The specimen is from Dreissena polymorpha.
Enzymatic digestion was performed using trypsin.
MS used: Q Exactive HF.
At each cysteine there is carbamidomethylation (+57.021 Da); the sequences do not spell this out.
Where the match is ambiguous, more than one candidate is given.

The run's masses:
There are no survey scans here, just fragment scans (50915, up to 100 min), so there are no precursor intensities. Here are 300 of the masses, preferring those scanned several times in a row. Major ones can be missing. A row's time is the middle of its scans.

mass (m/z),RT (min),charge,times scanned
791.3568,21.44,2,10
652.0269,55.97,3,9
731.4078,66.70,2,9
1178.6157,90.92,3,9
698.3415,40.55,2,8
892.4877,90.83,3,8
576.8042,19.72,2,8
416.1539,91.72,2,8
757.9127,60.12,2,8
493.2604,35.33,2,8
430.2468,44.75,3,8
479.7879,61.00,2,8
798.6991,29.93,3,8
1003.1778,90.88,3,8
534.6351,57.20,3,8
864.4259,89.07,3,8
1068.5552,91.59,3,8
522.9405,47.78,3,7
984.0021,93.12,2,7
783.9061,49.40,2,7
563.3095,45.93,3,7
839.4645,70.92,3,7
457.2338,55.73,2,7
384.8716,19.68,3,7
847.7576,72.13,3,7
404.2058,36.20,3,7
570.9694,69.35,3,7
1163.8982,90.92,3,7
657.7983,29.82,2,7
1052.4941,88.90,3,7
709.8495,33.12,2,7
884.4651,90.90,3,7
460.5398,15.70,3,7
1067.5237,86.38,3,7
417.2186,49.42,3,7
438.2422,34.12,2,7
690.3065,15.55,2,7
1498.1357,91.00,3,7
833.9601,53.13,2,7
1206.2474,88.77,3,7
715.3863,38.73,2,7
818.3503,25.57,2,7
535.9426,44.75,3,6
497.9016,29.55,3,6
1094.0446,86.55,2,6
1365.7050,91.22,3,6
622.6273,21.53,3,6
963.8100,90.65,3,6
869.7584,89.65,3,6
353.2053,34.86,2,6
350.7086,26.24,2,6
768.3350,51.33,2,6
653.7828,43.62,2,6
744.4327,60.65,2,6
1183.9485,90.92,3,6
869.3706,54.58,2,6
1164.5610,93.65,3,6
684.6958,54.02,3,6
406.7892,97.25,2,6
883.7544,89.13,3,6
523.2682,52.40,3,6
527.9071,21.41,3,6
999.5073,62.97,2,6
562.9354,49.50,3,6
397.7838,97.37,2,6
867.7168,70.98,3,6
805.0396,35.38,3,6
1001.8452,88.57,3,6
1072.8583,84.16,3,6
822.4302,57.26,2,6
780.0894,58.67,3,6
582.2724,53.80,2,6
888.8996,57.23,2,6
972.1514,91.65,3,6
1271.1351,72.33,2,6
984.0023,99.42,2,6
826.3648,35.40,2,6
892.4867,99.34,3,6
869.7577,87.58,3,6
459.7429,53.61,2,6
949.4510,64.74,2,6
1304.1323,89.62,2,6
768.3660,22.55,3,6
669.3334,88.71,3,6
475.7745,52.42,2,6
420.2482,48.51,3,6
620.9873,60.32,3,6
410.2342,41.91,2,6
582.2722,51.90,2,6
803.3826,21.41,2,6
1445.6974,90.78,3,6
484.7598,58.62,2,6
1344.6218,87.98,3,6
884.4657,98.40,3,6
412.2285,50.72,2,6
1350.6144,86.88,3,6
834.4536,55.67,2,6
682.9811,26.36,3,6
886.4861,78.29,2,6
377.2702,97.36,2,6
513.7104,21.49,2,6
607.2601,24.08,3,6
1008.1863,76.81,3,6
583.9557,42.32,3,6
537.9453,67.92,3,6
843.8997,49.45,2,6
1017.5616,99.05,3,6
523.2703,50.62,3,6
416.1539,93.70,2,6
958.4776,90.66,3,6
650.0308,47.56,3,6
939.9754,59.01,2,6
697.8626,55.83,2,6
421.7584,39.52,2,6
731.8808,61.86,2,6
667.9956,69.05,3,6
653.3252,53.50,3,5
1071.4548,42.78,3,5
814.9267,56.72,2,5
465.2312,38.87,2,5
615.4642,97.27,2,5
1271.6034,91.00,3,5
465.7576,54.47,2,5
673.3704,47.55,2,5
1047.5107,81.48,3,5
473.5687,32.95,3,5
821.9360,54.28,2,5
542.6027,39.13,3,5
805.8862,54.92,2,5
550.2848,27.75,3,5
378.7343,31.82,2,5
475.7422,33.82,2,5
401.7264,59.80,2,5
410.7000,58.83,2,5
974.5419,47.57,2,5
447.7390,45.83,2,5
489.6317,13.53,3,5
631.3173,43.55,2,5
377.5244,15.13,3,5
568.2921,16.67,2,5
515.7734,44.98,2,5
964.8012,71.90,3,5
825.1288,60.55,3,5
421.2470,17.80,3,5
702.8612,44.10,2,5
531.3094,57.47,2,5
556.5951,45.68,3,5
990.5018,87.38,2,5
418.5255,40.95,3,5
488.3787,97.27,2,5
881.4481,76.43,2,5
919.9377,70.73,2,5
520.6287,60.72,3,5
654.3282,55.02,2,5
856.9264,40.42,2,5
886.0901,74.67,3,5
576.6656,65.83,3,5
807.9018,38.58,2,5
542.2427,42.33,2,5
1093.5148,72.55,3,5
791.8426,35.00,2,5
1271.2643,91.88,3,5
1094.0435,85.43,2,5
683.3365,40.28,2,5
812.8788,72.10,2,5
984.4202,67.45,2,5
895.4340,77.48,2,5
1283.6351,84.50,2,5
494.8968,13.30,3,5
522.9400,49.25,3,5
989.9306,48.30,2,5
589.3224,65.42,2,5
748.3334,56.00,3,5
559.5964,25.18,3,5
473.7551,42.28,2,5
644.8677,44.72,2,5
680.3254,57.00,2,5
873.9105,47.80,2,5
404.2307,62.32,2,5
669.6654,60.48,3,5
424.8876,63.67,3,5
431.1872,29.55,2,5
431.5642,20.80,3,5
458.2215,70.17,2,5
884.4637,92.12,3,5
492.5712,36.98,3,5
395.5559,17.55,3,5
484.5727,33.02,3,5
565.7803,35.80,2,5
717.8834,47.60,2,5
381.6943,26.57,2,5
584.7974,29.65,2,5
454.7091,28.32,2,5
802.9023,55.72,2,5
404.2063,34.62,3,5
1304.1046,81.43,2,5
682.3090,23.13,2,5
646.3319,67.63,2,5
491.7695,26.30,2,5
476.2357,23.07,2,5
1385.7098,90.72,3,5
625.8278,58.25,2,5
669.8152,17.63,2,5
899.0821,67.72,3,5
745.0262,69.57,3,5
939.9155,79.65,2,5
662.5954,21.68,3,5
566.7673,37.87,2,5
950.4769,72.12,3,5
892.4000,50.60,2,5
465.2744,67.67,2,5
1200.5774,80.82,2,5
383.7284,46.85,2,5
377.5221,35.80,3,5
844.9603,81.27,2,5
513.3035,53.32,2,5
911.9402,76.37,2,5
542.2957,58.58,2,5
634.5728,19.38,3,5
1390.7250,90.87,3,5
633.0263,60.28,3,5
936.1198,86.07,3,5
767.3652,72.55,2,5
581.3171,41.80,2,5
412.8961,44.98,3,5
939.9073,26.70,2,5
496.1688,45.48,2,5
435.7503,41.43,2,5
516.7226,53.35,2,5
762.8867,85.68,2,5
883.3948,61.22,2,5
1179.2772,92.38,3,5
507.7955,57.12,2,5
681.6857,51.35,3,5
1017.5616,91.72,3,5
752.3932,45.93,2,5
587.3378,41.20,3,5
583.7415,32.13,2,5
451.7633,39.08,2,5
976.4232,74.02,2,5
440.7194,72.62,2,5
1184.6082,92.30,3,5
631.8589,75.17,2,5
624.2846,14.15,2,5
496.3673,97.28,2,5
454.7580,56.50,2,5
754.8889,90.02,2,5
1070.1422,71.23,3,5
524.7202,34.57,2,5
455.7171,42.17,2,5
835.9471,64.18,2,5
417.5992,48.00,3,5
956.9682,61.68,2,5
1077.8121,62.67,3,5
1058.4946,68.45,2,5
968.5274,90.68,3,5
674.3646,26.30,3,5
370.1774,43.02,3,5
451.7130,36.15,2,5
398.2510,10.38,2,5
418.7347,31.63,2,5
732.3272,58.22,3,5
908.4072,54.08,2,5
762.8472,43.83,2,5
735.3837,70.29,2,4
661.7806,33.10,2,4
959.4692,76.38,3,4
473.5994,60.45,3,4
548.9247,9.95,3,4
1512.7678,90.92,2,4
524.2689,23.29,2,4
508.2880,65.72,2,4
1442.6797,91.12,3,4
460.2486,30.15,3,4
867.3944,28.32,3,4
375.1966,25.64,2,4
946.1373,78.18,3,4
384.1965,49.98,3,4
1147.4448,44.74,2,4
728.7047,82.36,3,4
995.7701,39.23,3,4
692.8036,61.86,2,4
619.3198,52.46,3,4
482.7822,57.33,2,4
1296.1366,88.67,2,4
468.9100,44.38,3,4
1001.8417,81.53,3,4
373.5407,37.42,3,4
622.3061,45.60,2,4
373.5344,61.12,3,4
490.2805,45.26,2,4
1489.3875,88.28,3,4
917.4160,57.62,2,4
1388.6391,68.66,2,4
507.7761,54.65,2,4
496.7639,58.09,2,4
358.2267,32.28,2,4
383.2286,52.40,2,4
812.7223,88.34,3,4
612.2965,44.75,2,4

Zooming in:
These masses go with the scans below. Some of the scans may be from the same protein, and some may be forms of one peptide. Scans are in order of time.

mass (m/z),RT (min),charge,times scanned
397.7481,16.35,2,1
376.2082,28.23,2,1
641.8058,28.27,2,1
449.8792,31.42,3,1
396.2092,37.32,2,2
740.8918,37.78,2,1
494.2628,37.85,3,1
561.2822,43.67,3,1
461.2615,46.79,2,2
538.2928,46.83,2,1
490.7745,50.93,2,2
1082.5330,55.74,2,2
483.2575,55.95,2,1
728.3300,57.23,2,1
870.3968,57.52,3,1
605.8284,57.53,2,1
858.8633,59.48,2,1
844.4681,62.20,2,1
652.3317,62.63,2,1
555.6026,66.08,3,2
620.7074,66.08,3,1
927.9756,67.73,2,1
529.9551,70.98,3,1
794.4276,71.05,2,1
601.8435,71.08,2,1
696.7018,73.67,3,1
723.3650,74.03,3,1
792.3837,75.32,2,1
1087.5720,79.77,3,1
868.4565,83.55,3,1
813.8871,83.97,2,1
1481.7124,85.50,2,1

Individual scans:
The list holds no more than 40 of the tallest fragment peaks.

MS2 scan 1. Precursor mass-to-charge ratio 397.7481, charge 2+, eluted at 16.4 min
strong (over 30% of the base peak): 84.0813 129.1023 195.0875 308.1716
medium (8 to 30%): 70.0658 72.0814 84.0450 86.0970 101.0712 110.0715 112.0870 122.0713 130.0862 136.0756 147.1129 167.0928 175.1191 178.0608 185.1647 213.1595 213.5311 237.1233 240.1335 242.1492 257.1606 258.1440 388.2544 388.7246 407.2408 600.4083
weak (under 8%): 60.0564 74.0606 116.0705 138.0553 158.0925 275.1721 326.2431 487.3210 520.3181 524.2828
Annotation: {"147.1129": "y1", "275.1721": "y2", "388.2544": "y3", "487.3210": "y4", "308.1716": "b3", "407.2408": "b4", "520.3181": "b5", "129.1023": "y1-H2O", "130.0862": "y1-NH3", "257.1606": "y2-H2O", "258.1440": "y2-NH3", "72.0814": "imm. V", "84.0450": "imm. Q-NH3", "84.0813": "imm. K-NH3", "86.0970": "imm. L/I", "101.0712": "imm. Q", "110.0715": "imm. H"}
Peptide candidates:
  AVHVLQK	tentative

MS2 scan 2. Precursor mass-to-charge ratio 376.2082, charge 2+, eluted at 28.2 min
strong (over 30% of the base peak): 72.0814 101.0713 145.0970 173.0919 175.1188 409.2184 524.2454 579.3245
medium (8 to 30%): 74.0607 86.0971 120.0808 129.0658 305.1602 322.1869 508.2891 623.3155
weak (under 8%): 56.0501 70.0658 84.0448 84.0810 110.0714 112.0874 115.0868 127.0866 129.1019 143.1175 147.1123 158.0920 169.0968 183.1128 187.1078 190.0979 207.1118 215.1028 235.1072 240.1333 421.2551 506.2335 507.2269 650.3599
Annotation: {"175.1188": "y1", "322.1869": "y2", "421.2551": "y3", "508.2891": "y4", "579.3245": "y5", "650.3599": "y6", "173.0919": "b2", "158.0920": "y1-NH3", "305.1602": "y2-NH3", "74.0607": "a1", "145.0970": "a2", "169.0968": "internal-SV-H2O", "187.1078": "internal-SV", "72.0814": "imm. V", "112.0874": "imm. R-NH3", "120.0808": "imm. F"}
Peptide candidates:
  TAASVFR	firm

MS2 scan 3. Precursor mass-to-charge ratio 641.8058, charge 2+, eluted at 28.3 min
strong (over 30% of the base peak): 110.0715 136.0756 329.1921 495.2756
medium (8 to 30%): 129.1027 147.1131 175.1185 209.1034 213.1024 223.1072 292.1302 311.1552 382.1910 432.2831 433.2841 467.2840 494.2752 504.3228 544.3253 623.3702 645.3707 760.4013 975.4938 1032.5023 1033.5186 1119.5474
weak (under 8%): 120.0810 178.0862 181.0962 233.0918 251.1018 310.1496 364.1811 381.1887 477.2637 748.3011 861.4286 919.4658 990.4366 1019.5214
Annotation: {"175.1185": "y1", "544.3253": "y5", "645.3707": "y6", "760.4013": "y7", "861.4286": "y8", "975.4938": "y10", "1032.5023": "y11", "1119.5474": "y12", "251.1018": "b2", "233.0918": "b2-H2O", "223.1072": "a2", "136.0756": "imm. Y"}
Peptide candidates:
  YSGGGTDTANALR	firm

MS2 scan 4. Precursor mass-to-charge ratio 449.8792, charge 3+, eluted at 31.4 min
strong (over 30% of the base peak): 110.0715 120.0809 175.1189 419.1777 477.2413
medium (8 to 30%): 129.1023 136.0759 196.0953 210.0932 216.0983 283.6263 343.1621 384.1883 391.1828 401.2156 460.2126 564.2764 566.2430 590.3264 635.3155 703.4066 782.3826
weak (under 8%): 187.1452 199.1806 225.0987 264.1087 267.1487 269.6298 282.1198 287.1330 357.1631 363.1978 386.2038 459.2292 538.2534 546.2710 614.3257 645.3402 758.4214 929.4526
Annotation: {"175.1189": "y1", "401.2156": "y3", "564.2764": "y4", "635.3155": "y5", "782.3826": "y6", "929.4526": "y7", "225.0987": "b2", "282.1198": "b3", "419.1777": "b4", "210.0932": "b4^2+", "566.2430": "b5", "283.6263": "b5^2+", "357.1631": "b6^2+", "287.1330": "y2-NH3", "384.1883": "y3-NH3", "546.2710": "y4-H2O", "264.1087": "b3-H2O", "391.1828": "a4", "538.2534": "a5", "110.0715": "imm. H", "120.0809": "imm. F", "136.0759": "imm. Y"}
Peptide candidates:
  HSGHFFAYPER	firm

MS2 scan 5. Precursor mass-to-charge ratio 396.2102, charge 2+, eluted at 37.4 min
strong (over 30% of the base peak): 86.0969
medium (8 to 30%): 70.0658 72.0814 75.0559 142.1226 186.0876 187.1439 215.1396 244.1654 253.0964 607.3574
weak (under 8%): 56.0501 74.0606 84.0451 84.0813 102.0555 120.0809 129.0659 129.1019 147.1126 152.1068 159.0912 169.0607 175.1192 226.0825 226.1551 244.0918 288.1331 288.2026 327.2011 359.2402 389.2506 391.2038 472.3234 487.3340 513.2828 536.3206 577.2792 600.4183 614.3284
Annotation: nothing assigned
Peptide candidates: unassigned

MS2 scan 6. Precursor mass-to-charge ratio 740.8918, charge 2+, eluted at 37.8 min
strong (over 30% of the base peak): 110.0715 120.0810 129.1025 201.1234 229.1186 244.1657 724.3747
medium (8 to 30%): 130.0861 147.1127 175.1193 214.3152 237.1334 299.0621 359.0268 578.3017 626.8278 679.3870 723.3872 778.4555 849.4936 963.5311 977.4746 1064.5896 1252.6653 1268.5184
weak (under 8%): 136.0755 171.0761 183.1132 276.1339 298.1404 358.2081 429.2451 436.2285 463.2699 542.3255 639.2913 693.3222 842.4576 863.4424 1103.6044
Annotation: {"147.1127": "y1", "244.1657": "y2", "358.2081": "y3", "429.2451": "y4", "542.3255": "y5", "679.3870": "y6", "778.4555": "y7", "849.4936": "y8", "963.5311": "y9", "1064.5896": "y10", "1252.6653": "y12", "229.1186": "b2", "129.1025": "y1-H2O", "130.0861": "y1-NH3", "298.1404": "b3-H2O", "201.1234": "a2", "237.1334": "internal-VH", "436.2285": "internal-HIAN", "110.0715": "imm. H"}
Peptide candidates:
  DISTTNAVHIANPK	firm

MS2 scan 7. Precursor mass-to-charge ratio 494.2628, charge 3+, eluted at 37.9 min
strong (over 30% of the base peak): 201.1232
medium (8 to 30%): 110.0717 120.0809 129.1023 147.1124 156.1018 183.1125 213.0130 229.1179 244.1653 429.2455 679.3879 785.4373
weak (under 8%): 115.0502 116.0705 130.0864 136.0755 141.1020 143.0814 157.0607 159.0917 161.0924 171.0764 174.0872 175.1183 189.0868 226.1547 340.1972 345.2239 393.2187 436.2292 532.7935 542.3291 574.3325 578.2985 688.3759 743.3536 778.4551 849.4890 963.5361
The same neutral mass as scan 6, in a different charge state and at about the same time. Shared peaks include that scan's y1, y2, y4, y5, y6, y7, y8 and y9.
Annotation: {"147.1124": "y1", "244.1653": "y2", "429.2455": "y4", "542.3291": "y5", "679.3879": "y6", "340.1972": "y6^2+", "778.4551": "y7", "849.4890": "y8", "963.5361": "y9", "532.7935": "y10^2+", "229.1179": "b2", "129.1023": "y1-H2O", "130.0864": "y1-NH3", "226.1547": "y2-H2O", "201.1232": "a2", "161.0924": "internal-ST-CO", "171.0764": "internal-ST-H2O", "189.0868": "internal-ST", "436.2292": "internal-HIAN", "110.0717": "imm. H"}
Peptide candidates:
  DISTTNAVHIANPK	firm

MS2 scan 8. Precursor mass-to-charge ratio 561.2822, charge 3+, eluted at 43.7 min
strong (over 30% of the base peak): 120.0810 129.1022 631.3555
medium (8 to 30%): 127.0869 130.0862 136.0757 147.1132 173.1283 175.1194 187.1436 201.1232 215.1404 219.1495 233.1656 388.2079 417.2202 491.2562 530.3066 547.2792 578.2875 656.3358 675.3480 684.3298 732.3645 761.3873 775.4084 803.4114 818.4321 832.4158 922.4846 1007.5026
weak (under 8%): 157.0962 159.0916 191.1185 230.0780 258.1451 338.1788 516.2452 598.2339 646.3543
Annotation: {"175.1194": "y1", "491.2562": "y4", "578.2875": "y5", "675.3480": "y6", "338.1788": "y6^2+", "732.3645": "y7", "656.3358": "b6", "803.4114": "b7", "1007.5026": "b9", "775.4084": "a7", "120.0810": "imm. F"}
Peptide candidates:
  ALREEGFFGPSTSQR	firm

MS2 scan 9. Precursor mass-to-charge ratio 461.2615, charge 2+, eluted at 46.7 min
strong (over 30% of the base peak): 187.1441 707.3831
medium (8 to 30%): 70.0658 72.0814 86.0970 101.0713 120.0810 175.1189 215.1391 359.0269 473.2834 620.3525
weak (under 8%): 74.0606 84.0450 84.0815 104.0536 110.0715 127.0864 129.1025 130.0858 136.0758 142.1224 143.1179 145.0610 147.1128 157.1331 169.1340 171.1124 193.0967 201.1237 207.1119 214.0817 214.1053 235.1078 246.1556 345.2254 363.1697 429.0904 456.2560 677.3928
Annotation: {"175.1189": "y1", "246.1556": "y2", "345.2254": "y3", "473.2834": "y4", "620.3525": "y5", "707.3831": "y6", "215.1391": "b2", "456.2560": "y4-NH3", "74.0606": "a1", "187.1441": "a2", "143.1179": "internal-VA-CO", "171.1124": "internal-VA", "201.1237": "internal-LS", "207.1119": "internal-SF-CO", "235.1078": "internal-SF", "72.0814": "imm. V", "84.0450": "imm. Q-NH3", "86.0970": "imm. L/I", "101.0713": "imm. Q", "120.0810": "imm. F"}
Peptide candidates:
  TLSFQVAR	firm

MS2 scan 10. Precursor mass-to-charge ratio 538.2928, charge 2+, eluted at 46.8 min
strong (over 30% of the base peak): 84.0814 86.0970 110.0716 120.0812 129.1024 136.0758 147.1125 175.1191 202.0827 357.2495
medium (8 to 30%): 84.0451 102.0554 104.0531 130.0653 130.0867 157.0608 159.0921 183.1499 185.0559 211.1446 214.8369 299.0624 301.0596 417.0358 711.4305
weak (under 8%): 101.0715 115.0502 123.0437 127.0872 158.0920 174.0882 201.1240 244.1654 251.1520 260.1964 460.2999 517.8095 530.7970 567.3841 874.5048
Annotation: {"147.1125": "y1", "260.1964": "y2", "357.2495": "y3", "567.3841": "y5", "711.4305": "y7", "874.5048": "y8", "202.0827": "b2", "129.1024": "y1-H2O", "130.0867": "y1-NH3", "185.0559": "b2-NH3", "174.0882": "a2", "84.0814": "imm. K-NH3", "86.0970": "imm. L/I", "136.0758": "imm. Y"}
Peptide candidates:
  SNYGSPIPLK	firm

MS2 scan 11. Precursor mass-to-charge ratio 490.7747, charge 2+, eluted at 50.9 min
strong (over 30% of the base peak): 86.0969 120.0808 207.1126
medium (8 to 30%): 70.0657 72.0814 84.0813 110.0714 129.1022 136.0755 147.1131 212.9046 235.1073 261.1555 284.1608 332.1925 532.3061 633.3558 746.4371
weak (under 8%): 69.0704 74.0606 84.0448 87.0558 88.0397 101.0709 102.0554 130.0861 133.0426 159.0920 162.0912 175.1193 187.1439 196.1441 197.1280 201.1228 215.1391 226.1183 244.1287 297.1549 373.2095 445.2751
Annotation: {"147.1131": "y1", "261.1555": "y2", "332.1925": "y3", "445.2751": "y4", "532.3061": "y5", "633.3558": "y6", "746.4371": "y7", "235.1073": "b2", "129.1022": "y1-H2O", "130.0861": "y1-NH3", "244.1287": "y2-NH3", "207.1126": "a2", "187.1439": "internal-IT-CO", "197.1280": "internal-IT-H2O", "201.1228": "internal-SI", "215.1391": "internal-IT", "373.2095": "internal-TSIA", "74.0606": "imm. T", "84.0813": "imm. K-NH3", "86.0969": "imm. L/I", "87.0558": "imm. N", "120.0808": "imm. F"}
Peptide candidates:
  SFITSIANK	firm

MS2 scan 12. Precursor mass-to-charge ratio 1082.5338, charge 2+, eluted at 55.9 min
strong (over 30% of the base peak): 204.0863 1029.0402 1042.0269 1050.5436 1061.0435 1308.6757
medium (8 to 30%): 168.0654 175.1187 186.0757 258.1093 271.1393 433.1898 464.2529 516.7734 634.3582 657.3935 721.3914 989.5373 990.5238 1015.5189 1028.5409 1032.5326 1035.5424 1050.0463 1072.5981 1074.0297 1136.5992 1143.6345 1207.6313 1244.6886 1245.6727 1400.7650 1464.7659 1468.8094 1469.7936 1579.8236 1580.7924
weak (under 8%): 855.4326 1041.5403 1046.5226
Annotation: {"464.2529": "y4", "634.3582": "y6", "721.3914": "y7", "1035.5424": "y10", "1136.5992": "y11", "1207.6313": "y12", "1308.6757": "y13", "1464.7659": "y15", "271.1393": "b3", "657.3935": "y7-CH4SO", "1072.5981": "y11-CH4SO", "1143.6345": "y12-CH4SO", "1244.6886": "y13-CH4SO", "1400.7650": "y15-CH4SO", "1074.0297": "parent-NH3^2+"}
Peptide candidates:
  AAQEGGADGVTATNTVSGLM[Oxidation]GLK	good

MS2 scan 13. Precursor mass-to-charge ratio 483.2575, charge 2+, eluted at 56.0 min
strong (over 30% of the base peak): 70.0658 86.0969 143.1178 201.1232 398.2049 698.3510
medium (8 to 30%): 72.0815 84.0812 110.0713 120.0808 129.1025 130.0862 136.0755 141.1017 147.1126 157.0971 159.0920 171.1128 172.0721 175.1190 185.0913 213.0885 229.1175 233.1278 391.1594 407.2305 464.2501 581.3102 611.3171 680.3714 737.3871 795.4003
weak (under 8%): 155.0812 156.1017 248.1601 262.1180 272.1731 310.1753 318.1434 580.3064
Annotation: {"147.1126": "y1", "310.1753": "y2", "407.2305": "y3", "464.2501": "y4", "611.3171": "y5", "698.3510": "y6", "795.4003": "y7", "398.2049": "y7^2+", "171.1128": "b2", "129.1025": "y1-H2O", "130.0862": "y1-NH3", "143.1178": "a2", "155.0812": "internal-GP", "157.0971": "internal-PS-CO", "185.0913": "internal-PS", "318.1434": "internal-GPY", "70.0658": "imm. P", "84.0812": "imm. K-NH3", "86.0969": "imm. L/I", "120.0808": "imm. F", "136.0755": "imm. Y"}
Peptide candidates:
  GLPSFGPYK	firm

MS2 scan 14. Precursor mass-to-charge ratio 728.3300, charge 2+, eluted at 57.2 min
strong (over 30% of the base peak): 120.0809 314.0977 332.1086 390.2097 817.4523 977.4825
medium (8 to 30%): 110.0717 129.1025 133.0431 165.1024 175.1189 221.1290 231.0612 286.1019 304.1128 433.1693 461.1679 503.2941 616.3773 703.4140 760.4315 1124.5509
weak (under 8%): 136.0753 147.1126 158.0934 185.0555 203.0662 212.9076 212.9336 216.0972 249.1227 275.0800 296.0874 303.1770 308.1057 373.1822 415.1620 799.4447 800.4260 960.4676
Annotation: {"175.1189": "y1", "303.1770": "y2", "390.2097": "y3", "503.2941": "y4", "616.3773": "y5", "703.4140": "y6", "760.4315": "y7", "817.4523": "y8", "977.4825": "y9", "1124.5509": "y10", "231.0612": "b2", "332.1086": "b3", "158.0934": "y1-NH3", "373.1822": "y3-NH3", "799.4447": "y8-H2O", "800.4260": "y8-NH3", "314.0977": "b3-H2O", "461.1679": "b4-H2O", "203.0662": "a2", "304.1128": "a3", "216.0972": "internal-SQ", "221.1290": "internal-TF-CO", "249.1227": "internal-TF", "275.0800": "internal-CGG", "308.1057": "internal-FC", "120.0809": "imm. F", "133.0431": "imm. C(cam)"}
Peptide candidates:
  GE[Carboxy]TFCGGSLISQR	good

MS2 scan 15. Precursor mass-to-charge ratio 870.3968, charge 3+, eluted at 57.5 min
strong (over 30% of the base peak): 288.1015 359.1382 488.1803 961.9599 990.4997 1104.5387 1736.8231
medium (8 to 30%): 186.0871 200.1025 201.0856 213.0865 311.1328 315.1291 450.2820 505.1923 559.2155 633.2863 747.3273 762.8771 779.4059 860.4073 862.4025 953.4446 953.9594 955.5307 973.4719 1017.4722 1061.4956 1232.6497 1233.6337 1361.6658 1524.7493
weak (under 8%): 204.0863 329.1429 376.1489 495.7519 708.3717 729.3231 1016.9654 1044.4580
Annotation: {"450.2820": "y3", "708.3717": "y5", "779.4059": "y6", "990.4997": "y8", "495.7519": "y8^2+", "1104.5387": "y9", "1232.6497": "y10", "1361.6658": "y11", "1524.7493": "y12", "762.8771": "y12^2+", "1736.8231": "y14", "961.9599": "y15^2+", "1061.4956": "y17^2+", "288.1015": "b2", "359.1382": "b3", "488.1803": "b4", "559.2155": "b5", "973.4719": "y8-NH3", "860.4073": "y14-NH3^2+", "953.4446": "y15-NH3^2+", "1016.9654": "y16-H2O^2+", "1017.4722": "y16-NH3^2+", "186.0871": "internal-NA", "200.1025": "internal-AQ", "201.0856": "internal-AE", "213.0865": "internal-PD", "311.1328": "internal-EAQ-H2O", "315.1291": "internal-NAE", "329.1429": "internal-EAQ", "376.1489": "internal-PDY", "505.1923": "internal-PDYE", "633.2863": "internal-PDYEK", "747.3273": "internal-PDYEKN"}
Peptide candidates:
  [Acetyl]-MNAEAQWPDYEKNPNAEEFRK	firm

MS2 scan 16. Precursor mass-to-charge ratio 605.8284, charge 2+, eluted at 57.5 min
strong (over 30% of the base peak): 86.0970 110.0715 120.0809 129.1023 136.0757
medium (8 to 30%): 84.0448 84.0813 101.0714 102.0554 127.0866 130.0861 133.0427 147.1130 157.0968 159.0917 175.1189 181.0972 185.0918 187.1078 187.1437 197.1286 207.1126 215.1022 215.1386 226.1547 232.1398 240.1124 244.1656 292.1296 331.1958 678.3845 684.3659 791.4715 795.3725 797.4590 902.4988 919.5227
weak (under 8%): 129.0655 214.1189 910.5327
Annotation: {"147.1130": "y1", "244.1656": "y2", "331.1958": "y3", "678.3845": "y6", "791.4715": "y7", "919.5227": "y8", "129.0655": "b2", "292.1296": "b3", "129.1023": "y1-H2O", "130.0861": "y1-NH3", "226.1547": "y2-H2O", "902.4988": "y8-NH3", "101.0714": "a2", "157.0968": "internal-SP-CO", "185.0918": "internal-SP", "187.1078": "internal-VS", "187.1437": "internal-IT-CO", "197.1286": "internal-IT-H2O", "215.1386": "internal-IT", "84.0448": "imm. Q-NH3", "84.0813": "imm. K-NH3", "86.0970": "imm. L/I", "120.0809": "imm. F", "136.0757": "imm. Y"}
Peptide candidates:
  AGYQITFVSPK	firm

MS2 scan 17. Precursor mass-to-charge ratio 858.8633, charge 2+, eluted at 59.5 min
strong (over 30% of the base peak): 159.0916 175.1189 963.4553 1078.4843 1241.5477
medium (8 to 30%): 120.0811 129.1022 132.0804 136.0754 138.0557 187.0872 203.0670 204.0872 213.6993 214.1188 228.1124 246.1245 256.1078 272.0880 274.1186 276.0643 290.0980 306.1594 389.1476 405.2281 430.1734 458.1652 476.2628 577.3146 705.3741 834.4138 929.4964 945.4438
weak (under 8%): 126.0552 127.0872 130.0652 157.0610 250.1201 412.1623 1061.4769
Annotation: {"175.1189": "y1", "306.1594": "y2", "405.2281": "y3", "476.2628": "y4", "577.3146": "y5", "705.3741": "y6", "834.4138": "y7", "963.4553": "y8", "1078.4843": "y9", "1241.5477": "y10", "203.0670": "b2", "290.0980": "b3", "945.4438": "y8-H2O", "272.0880": "b3-H2O", "458.1652": "b4-H2O", "246.1245": "internal-SW-CO", "256.1078": "internal-SW-H2O", "274.1186": "internal-SW", "389.1476": "internal-DSW", "136.0754": "imm. Y", "159.0916": "imm. W"}
Peptide candidates:
  SDSWYDEEQTAVMR	firm

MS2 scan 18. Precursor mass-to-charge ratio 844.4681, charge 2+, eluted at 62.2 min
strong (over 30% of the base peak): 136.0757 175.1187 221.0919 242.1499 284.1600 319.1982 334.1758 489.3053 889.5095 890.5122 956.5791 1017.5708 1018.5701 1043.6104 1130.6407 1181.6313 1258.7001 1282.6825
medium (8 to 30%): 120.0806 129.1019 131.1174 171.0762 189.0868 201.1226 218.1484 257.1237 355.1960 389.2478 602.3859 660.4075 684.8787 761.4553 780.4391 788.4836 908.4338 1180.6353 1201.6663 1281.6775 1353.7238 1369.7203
Annotation: {"218.1484": "y2", "319.1982": "y3", "489.3053": "y5", "602.3859": "y6", "788.4836": "y8", "956.5791": "y10", "1043.6104": "y11", "1130.6407": "y12", "1201.6663": "y13", "1258.7001": "y14", "189.0868": "b2", "1369.7203": "b15", "129.1019": "y1-H2O", "201.1226": "y2-NH3", "684.8787": "y15-H2O^2+", "171.0762": "b2-H2O", "284.1600": "b3-H2O", "1181.6313": "b13-H2O", "242.1499": "internal-LQ", "257.1237": "internal-QGA", "355.1960": "internal-PASV"}
Peptide candidates:
  TSLQGASSPASVIGLTAK	firm
Probable second peptide in the scan: YGLATYQQTATVLTR (2+, m/z 843.45): y1 175.1187, b2 221.0919, b3 334.1758, y3 389.2478, y6 660.4075, y7 761.4553, y8 889.5095, y9 1017.5708, y10 1180.6353, y11 1281.6775

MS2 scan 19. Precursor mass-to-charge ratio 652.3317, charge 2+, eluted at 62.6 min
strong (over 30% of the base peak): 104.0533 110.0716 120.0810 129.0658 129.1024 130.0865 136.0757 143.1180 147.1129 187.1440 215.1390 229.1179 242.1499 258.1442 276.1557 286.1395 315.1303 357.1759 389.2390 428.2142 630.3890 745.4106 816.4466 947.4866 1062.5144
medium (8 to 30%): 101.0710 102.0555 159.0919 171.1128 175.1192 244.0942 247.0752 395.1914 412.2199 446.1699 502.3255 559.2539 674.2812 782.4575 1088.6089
Annotation: {"147.1129": "y1", "276.1557": "y2", "389.2390": "y3", "502.3255": "y4", "745.4106": "y6", "816.4466": "y7", "947.4866": "y8", "1062.5144": "y9", "129.0658": "b2", "242.1499": "b3", "357.1759": "b4", "559.2539": "b6", "674.2812": "b7", "129.1024": "y1-H2O", "130.0865": "y1-NH3", "258.1442": "y2-H2O", "101.0710": "a2", "143.1180": "internal-GL-CO", "171.1128": "internal-GL", "229.1179": "internal-LD", "244.0942": "internal-DQ", "247.0752": "internal-DM", "286.1395": "internal-GLD", "315.1303": "internal-ADQ", "428.2142": "internal-ADQI", "446.1699": "internal-MADQ", "102.0555": "imm. E", "104.0533": "imm. M"}
Peptide candidates:
  AGLDMADQIIEK	firm

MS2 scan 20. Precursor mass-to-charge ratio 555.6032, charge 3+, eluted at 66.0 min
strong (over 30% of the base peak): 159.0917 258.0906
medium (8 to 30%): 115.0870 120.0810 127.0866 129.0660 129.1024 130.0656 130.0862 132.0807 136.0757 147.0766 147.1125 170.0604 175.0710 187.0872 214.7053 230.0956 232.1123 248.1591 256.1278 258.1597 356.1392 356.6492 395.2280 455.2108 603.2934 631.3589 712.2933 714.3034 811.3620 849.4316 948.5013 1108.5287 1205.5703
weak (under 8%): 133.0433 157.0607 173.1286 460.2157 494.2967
Annotation: nothing assigned
Peptide candidates: none found

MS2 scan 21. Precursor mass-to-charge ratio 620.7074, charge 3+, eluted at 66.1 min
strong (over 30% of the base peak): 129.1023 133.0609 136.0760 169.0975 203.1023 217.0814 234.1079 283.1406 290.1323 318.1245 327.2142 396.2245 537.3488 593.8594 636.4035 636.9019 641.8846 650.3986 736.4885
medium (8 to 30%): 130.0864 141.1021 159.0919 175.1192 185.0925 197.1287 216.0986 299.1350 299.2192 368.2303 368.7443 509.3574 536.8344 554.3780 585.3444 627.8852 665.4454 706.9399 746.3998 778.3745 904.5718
Annotation: {"133.0609": "y1", "234.1079": "y2", "327.2142": "b3", "537.3488": "b5", "665.4454": "b6", "736.4885": "b7", "368.7443": "b7^2+", "904.5718": "b9", "536.8344": "b11^2+", "593.8594": "b12^2+", "650.3986": "b13^2+", "706.9399": "b14^2+", "216.0986": "y2-H2O", "217.0814": "y2-NH3", "585.3444": "b12-NH3^2+", "641.8846": "b13-NH3^2+", "299.2192": "a3", "509.3574": "a5", "141.1021": "internal-AP-CO", "169.0975": "internal-AP", "185.0925": "internal-TT-H2O", "203.1023": "internal-TT", "283.1406": "internal-PAN", "368.2303": "internal-KAPA", "396.2245": "internal-PANL"}
Peptide candidates:
  RGIPLKAPAPANLILTTN	firm

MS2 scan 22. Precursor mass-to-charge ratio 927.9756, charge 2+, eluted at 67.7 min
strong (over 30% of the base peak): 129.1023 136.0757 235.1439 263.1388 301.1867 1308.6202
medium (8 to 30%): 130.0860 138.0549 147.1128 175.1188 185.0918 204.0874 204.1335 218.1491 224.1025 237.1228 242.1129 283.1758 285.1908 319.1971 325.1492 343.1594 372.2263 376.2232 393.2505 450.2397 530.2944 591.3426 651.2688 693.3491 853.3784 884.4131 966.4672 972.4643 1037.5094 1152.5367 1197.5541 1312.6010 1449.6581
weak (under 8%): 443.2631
Annotation: nothing assigned
Peptide candidates: no peptide assigned

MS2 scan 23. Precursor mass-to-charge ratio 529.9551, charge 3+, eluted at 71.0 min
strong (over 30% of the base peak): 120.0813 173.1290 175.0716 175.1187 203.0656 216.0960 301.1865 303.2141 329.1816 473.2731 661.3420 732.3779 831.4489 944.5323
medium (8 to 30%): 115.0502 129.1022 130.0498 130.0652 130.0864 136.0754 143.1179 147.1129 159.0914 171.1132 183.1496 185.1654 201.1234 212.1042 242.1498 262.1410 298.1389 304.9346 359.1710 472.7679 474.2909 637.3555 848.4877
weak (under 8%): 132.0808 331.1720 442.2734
Annotation: {"175.1187": "y1", "303.2141": "y2", "661.3420": "y5", "331.1720": "y5^2+", "732.3779": "y6", "831.4489": "y7", "944.5323": "y8", "472.7679": "y8^2+", "203.0656": "b2", "298.1389": "b3-H2O", "175.0716": "a2", "143.1179": "internal-GI-CO", "171.1132": "internal-GI", "173.1290": "internal-SL-CO", "201.1234": "internal-SL", "216.0960": "internal-SAG", "242.1498": "internal-AGI", "329.1816": "internal-LSAG", "159.0914": "imm. W"}
Peptide candidates:
  DSLSAGILVAGWDKR	firm

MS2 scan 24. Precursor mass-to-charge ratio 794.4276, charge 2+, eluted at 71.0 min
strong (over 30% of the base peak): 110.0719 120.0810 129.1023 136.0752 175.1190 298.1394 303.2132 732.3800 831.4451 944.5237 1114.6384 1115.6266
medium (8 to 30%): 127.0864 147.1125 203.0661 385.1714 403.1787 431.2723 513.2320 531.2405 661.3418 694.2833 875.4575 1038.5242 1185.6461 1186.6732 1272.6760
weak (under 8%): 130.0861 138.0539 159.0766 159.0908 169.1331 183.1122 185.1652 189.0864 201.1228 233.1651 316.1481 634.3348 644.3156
Same neutral mass as scan 23, at another charge and at about the same time. Shared peaks include that scan's b2, y1, y2, y5, y6, y7 and y8.
Annotation: {"175.1190": "y1", "303.2132": "y2", "661.3418": "y5", "732.3800": "y6", "831.4451": "y7", "944.5237": "y8", "1114.6384": "y10", "203.0661": "b2", "316.1481": "b3", "403.1787": "b4", "531.2405": "b6", "644.3156": "b7", "298.1394": "b3-H2O", "385.1714": "b4-H2O", "513.2320": "b6-H2O", "159.0766": "internal-SA", "183.1122": "internal-SL-H2O", "201.1228": "internal-SL", "159.0908": "imm. W"}
Peptide candidates:
  DSLSAGILVAGWDKR	firm

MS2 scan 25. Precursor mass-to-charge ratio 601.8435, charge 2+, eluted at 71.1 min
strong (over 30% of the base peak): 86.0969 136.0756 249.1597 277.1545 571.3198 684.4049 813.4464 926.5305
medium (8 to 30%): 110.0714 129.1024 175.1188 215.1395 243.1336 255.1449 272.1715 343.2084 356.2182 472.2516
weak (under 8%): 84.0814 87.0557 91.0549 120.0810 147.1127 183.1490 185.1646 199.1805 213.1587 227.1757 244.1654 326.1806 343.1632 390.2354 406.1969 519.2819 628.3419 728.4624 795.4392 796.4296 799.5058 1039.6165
Annotation: {"175.1188": "y1", "272.1715": "y2", "343.2084": "y3", "472.2516": "y4", "571.3198": "y5", "684.4049": "y6", "813.4464": "y7", "926.5305": "y8", "1039.6165": "y9", "277.1545": "b2", "390.2354": "b3", "519.2819": "b4", "255.1449": "y2-NH3", "326.1806": "y3-NH3", "795.4392": "y7-H2O", "249.1597": "a2", "185.1646": "internal-IV-CO", "199.1805": "internal-LL-CO", "213.1587": "internal-IV", "215.1395": "internal-LE-CO", "227.1757": "internal-LL", "243.1336": "internal-LE", "356.2182": "internal-LLE", "86.0969": "imm. L/I", "136.0756": "imm. Y"}
Peptide candidates:
  YLLEIVEAPR	firm

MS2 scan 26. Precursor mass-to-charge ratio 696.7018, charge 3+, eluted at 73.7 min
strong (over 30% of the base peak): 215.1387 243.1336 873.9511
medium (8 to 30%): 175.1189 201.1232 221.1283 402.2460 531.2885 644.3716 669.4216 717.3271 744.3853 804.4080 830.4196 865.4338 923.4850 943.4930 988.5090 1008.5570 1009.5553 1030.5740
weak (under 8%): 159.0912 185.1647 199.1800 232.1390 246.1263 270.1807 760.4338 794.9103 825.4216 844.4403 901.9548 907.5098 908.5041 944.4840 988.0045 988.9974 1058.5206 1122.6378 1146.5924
Annotation: nothing assigned
Peptide candidates: none found

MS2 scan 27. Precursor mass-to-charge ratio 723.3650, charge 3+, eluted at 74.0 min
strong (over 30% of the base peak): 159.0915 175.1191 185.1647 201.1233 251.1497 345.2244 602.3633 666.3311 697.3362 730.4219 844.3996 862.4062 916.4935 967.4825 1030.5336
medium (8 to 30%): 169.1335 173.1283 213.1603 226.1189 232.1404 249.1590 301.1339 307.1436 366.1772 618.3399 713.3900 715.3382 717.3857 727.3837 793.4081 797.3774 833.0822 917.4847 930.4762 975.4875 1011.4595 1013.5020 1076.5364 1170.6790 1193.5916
Annotation: {"175.1191": "y1", "232.1404": "y2", "345.2244": "y3", "602.3633": "y6", "730.4219": "y7", "916.4935": "y9", "1030.5336": "y10", "1193.5916": "y11", "727.3837": "y13^2+", "251.1497": "b2", "366.1772": "b3", "715.3382": "b6", "862.4062": "b7", "975.4875": "b8", "713.3900": "y7-NH3", "1013.5020": "y10-NH3", "697.3362": "b6-H2O", "844.3996": "b7-H2O", "173.1283": "internal-TV-CO", "185.1647": "internal-VL-CO", "201.1233": "internal-TV", "213.1603": "internal-VL"}
Peptide candidates:
  IHDFTTFLYNGEQGTVLGR	firm

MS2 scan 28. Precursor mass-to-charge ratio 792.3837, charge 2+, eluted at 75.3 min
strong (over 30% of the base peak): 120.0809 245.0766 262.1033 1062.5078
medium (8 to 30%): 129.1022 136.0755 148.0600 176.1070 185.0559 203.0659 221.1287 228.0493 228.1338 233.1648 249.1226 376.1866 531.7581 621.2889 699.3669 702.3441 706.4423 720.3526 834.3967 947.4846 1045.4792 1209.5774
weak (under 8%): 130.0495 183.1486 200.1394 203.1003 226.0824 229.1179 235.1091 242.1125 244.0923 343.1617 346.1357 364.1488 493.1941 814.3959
Annotation: {"148.0600": "y1", "262.1033": "y2", "249.1226": "b2", "364.1488": "b3", "493.1941": "b4", "621.2889": "b5", "720.3526": "b6", "834.3967": "b7", "947.4846": "b8", "1062.5078": "b9", "531.7581": "b9^2+", "1209.5774": "b10", "130.0495": "y1-H2O", "244.0923": "y2-H2O", "245.0766": "y2-NH3", "346.1357": "b3-H2O", "702.3441": "b6-H2O", "1045.4792": "b9-NH3", "221.1287": "a2", "200.1394": "internal-NL-CO", "228.1338": "internal-NL", "229.1179": "internal-LD", "343.1617": "internal-NLD", "376.1866": "internal-LDF", "120.0809": "imm. F"}
Peptide candidates:
  FTDEKVNLDFLNE	firm

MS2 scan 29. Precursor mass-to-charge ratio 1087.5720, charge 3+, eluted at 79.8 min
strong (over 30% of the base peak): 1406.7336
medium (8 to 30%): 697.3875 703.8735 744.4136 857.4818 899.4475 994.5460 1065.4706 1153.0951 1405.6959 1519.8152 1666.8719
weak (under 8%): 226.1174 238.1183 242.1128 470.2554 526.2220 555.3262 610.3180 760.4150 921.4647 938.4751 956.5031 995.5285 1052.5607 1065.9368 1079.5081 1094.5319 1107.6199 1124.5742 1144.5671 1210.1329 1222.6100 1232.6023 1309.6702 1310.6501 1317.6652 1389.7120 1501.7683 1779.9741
Annotation: {"857.4818": "y7", "994.5460": "y8", "1107.6199": "y9", "1309.6702": "y11", "1406.7336": "y12", "703.8735": "y12^2+", "1519.8152": "y13", "760.4150": "y13^2+", "1666.8719": "y14", "1779.9741": "y15", "1124.5742": "y19^2+", "1153.0951": "y20^2+", "956.5031": "b10", "1389.7120": "y12-NH3", "1144.5671": "y20-NH3^2+", "242.1128": "b3-H2O", "610.3180": "b7-H2O", "995.5285": "b11-H2O", "226.1174": "internal-PQ"}
Peptide candidates:
  TSAPGTITNLGPQNELFLPSDLHINNLVER	good

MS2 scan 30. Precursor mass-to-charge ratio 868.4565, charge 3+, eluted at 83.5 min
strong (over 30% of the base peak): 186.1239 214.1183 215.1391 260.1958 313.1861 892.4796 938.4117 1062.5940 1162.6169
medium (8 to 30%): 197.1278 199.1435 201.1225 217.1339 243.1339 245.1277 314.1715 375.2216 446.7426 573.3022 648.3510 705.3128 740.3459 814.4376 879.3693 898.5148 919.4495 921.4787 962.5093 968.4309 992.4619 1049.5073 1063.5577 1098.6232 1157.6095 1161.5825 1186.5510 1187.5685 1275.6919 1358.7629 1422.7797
Annotation: {"648.3510": "y6", "892.4796": "y8", "446.7426": "y8^2+", "1062.5940": "y10", "962.5093": "y18^2+", "1063.5577": "y20^2+", "199.1435": "b2", "314.1715": "b3", "201.1225": "y2-NH3"}
Peptide candidates:
  VVDYTTAKEFADSIGIPFLETSAK picked at isotope +1	good

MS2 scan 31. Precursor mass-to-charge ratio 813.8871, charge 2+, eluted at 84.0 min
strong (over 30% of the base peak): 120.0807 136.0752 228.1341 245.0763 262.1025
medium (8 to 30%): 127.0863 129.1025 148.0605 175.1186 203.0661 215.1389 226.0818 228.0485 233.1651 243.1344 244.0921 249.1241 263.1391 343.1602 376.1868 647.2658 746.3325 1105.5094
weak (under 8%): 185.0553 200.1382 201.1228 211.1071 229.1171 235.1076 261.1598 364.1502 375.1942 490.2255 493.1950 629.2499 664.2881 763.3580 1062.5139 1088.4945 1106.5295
Against scan 28, this peptide measures about 43.01 Da heavier. Shared peaks include scan 28's b2, b3, b4, y1 and y2. Shifted by that mass: scan 28's b5 to 664.2881, b6 to 763.3580, b9 to 1105.5094.
Annotation: {"148.0605": "y1", "262.1025": "y2", "375.1942": "y3", "249.1241": "b2", "364.1502": "b3", "493.1950": "b4", "664.2881": "b5", "763.3580": "b6", "1105.5094": "b9", "244.0921": "y2-H2O", "245.0763": "y2-NH3", "647.2658": "b5-NH3", "746.3325": "b6-NH3", "1088.4945": "b9-NH3", "200.1382": "internal-NL-CO", "201.1228": "internal-LD-CO", "228.1341": "internal-NL", "229.1171": "internal-LD", "233.1651": "internal-FL-CO", "261.1598": "internal-FL", "343.1602": "internal-NLD", "376.1868": "internal-LDF", "120.0807": "imm. F"}
Peptide candidates:
  FTDEK[Carbamyl]VNLDFLNE	good

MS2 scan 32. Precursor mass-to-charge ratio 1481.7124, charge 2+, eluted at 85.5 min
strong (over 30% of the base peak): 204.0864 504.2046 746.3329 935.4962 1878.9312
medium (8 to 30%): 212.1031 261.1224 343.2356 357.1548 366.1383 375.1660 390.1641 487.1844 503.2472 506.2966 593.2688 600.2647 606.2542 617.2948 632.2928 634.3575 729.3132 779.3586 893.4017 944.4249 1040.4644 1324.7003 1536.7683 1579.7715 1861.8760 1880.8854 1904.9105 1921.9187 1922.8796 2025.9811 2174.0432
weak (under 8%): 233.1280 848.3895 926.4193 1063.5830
Annotation: nothing assigned
Peptide candidates: unidentified

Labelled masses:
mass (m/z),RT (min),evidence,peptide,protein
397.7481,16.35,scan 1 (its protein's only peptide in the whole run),AVHVLQK (uncertain),"Ubiquitin conjugation factor E4 A (A0A9D4RLW4), if the peptide is right (rests on one peptide)"
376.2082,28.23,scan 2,TAASVFR,Proteasome subunit beta (A0A9D4GT30)
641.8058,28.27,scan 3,YSGGGTDTANALR,VWFA domain-containing protein (A0A9D4CBY1)
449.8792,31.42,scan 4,HSGHFFAYPER,Sushi domain-containing protein (A0A9D4RI95)
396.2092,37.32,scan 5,not assigned,-
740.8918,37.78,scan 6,DISTTNAVHIANPK,Phenylalanyl tRNA synthetase beta chain core domain-containing protein (A0A9D4H7U7)
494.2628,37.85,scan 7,DISTTNAVHIANPK,Phenylalanyl tRNA synthetase beta chain core domain-containing protein (A0A9D4H7U7)
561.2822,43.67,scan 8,ALREEGFFGPSTSQR,VWFA domain-containing protein (A0A9D4CBY1)
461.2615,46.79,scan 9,TLSFQVAR,Phenylalanyl tRNA synthetase beta chain core domain-containing protein (A0A9D4H7U7)
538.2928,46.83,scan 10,SNYGSPIPLK,Proteasome subunit alpha type (A0A9D3YB09)
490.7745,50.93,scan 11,SFITSIANK,Dihydropyrimidine dehydrogenase [NADP(+)] (A0A9D4CCY5)
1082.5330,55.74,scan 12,AAQEGGADGVTATNTVSGLM[Oxidation]GLK,Dihydropyrimidine dehydrogenase [NADP(+)] (A0A9D4CCY5)
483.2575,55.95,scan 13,GLPSFGPYK,Dihydropyrimidine dehydrogenase [NADP(+)] (A0A9D4CCY5)
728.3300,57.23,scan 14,GE[Carboxy]TFCGGSLISQR,Peptidase S1 domain-containing protein (A0A9D4NFA6)
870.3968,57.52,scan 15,[Acetyl]-MNAEAQWPDYEKNPNAEEFRK,RRM domain-containing protein (A0A9D4H026)
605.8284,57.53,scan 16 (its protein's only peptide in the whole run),AGYQITFVSPK,DJ-1/PfpI domain-containing protein (A0A9D4M9L1) (rests on one peptide)
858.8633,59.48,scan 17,SDSWYDEEQTAVMR,Sushi domain-containing protein (A0A9D4RI95)
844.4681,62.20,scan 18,TSLQGASSPASVIGLTAK,Vitellogenin domain-containing protein (A0A9D4HGC0)
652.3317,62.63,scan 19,AGLDMADQIIEK,Uncharacterized protein (A0A9D4JXJ5)
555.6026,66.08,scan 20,not assigned,-
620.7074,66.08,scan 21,RGIPLKAPAPANLILTTN,Dihydropyrimidine dehydrogenase [NADP(+)] (A0A9D4CCY5)
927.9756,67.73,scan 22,not assigned,-
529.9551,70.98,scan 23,DSLSAGILVAGWDKR,Proteasome subunit beta (A0A9D4GT30)
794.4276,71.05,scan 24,DSLSAGILVAGWDKR,Proteasome subunit beta (A0A9D4GT30)
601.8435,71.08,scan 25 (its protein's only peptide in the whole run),YLLEIVEAPR,Ig-like domain-containing protein (A0A9D4FEI8) (rests on one peptide)
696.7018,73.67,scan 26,not assigned,-
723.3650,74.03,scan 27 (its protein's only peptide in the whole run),IHDFTTFLYNGEQGTVLGR,Sodium/potassium-transporting ATPase subunit beta (A0A9D4G8I1) (rests on one peptide)
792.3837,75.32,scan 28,FTDEKVNLDFLNE,Peptidase S1 domain-containing protein (A0A9D4NFA6)
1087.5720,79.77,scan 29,TSAPGTITNLGPQNELFLPSDLHINNLVER,Sushi domain-containing protein (A0A9D4RI95)
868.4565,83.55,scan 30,VVDYTTAKEFADSIGIPFLETSAK picked at isotope +1,Uncharacterized protein (A0A9D4LA33)
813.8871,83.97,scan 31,FTDEK[Carbamyl]VNLDFLNE,Peptidase S1 domain-containing protein (A0A9D4NFA6)
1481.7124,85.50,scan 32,not assigned,-

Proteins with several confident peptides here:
- Scans 2, 23 and 24: 2 peptides of Proteasome subunit beta (DPMN_124195, A0A9D4GT30). These scans cover residues 112-118 and 126-140 of its 235 residues.
- Scans 3 and 8: 2 peptides of VWFA domain-containing protein (DPMN_063639, A0A9D4CBY1). These scans cover residues 324-351 of its 631 residues.
- Scans 4, 17 and 29: 3 peptides of Sushi domain-containing protein (DPMN_031693, A0A9D4RI95). These scans cover residues 35-48, 91-120 and 238-248 of its 466 residues.
- Scans 6, 7 and 9: 2 peptides of Phenylalanyl tRNA synthetase beta chain core domain-containing protein (DPMN_130578, A0A9D4H7U7). These scans cover residues 31-52 of its 190 residues.
- Scans 11, 12, 13 and 21: 4 peptides of Dihydropyrimidine dehydrogenase [NADP(+)] (DPMN_064055, A0A9D4CCY5). These scans cover residues 99-107, 723-745, 875-883 and 1016-1033 of its 1033 residues.
- Scans 14, 28 and 31: 2 peptides of Peptidase S1 domain-containing protein (DPMN_016814, A0A9D4NFA6). These scans cover residues 70-82 and 293-305 of its 305 residues.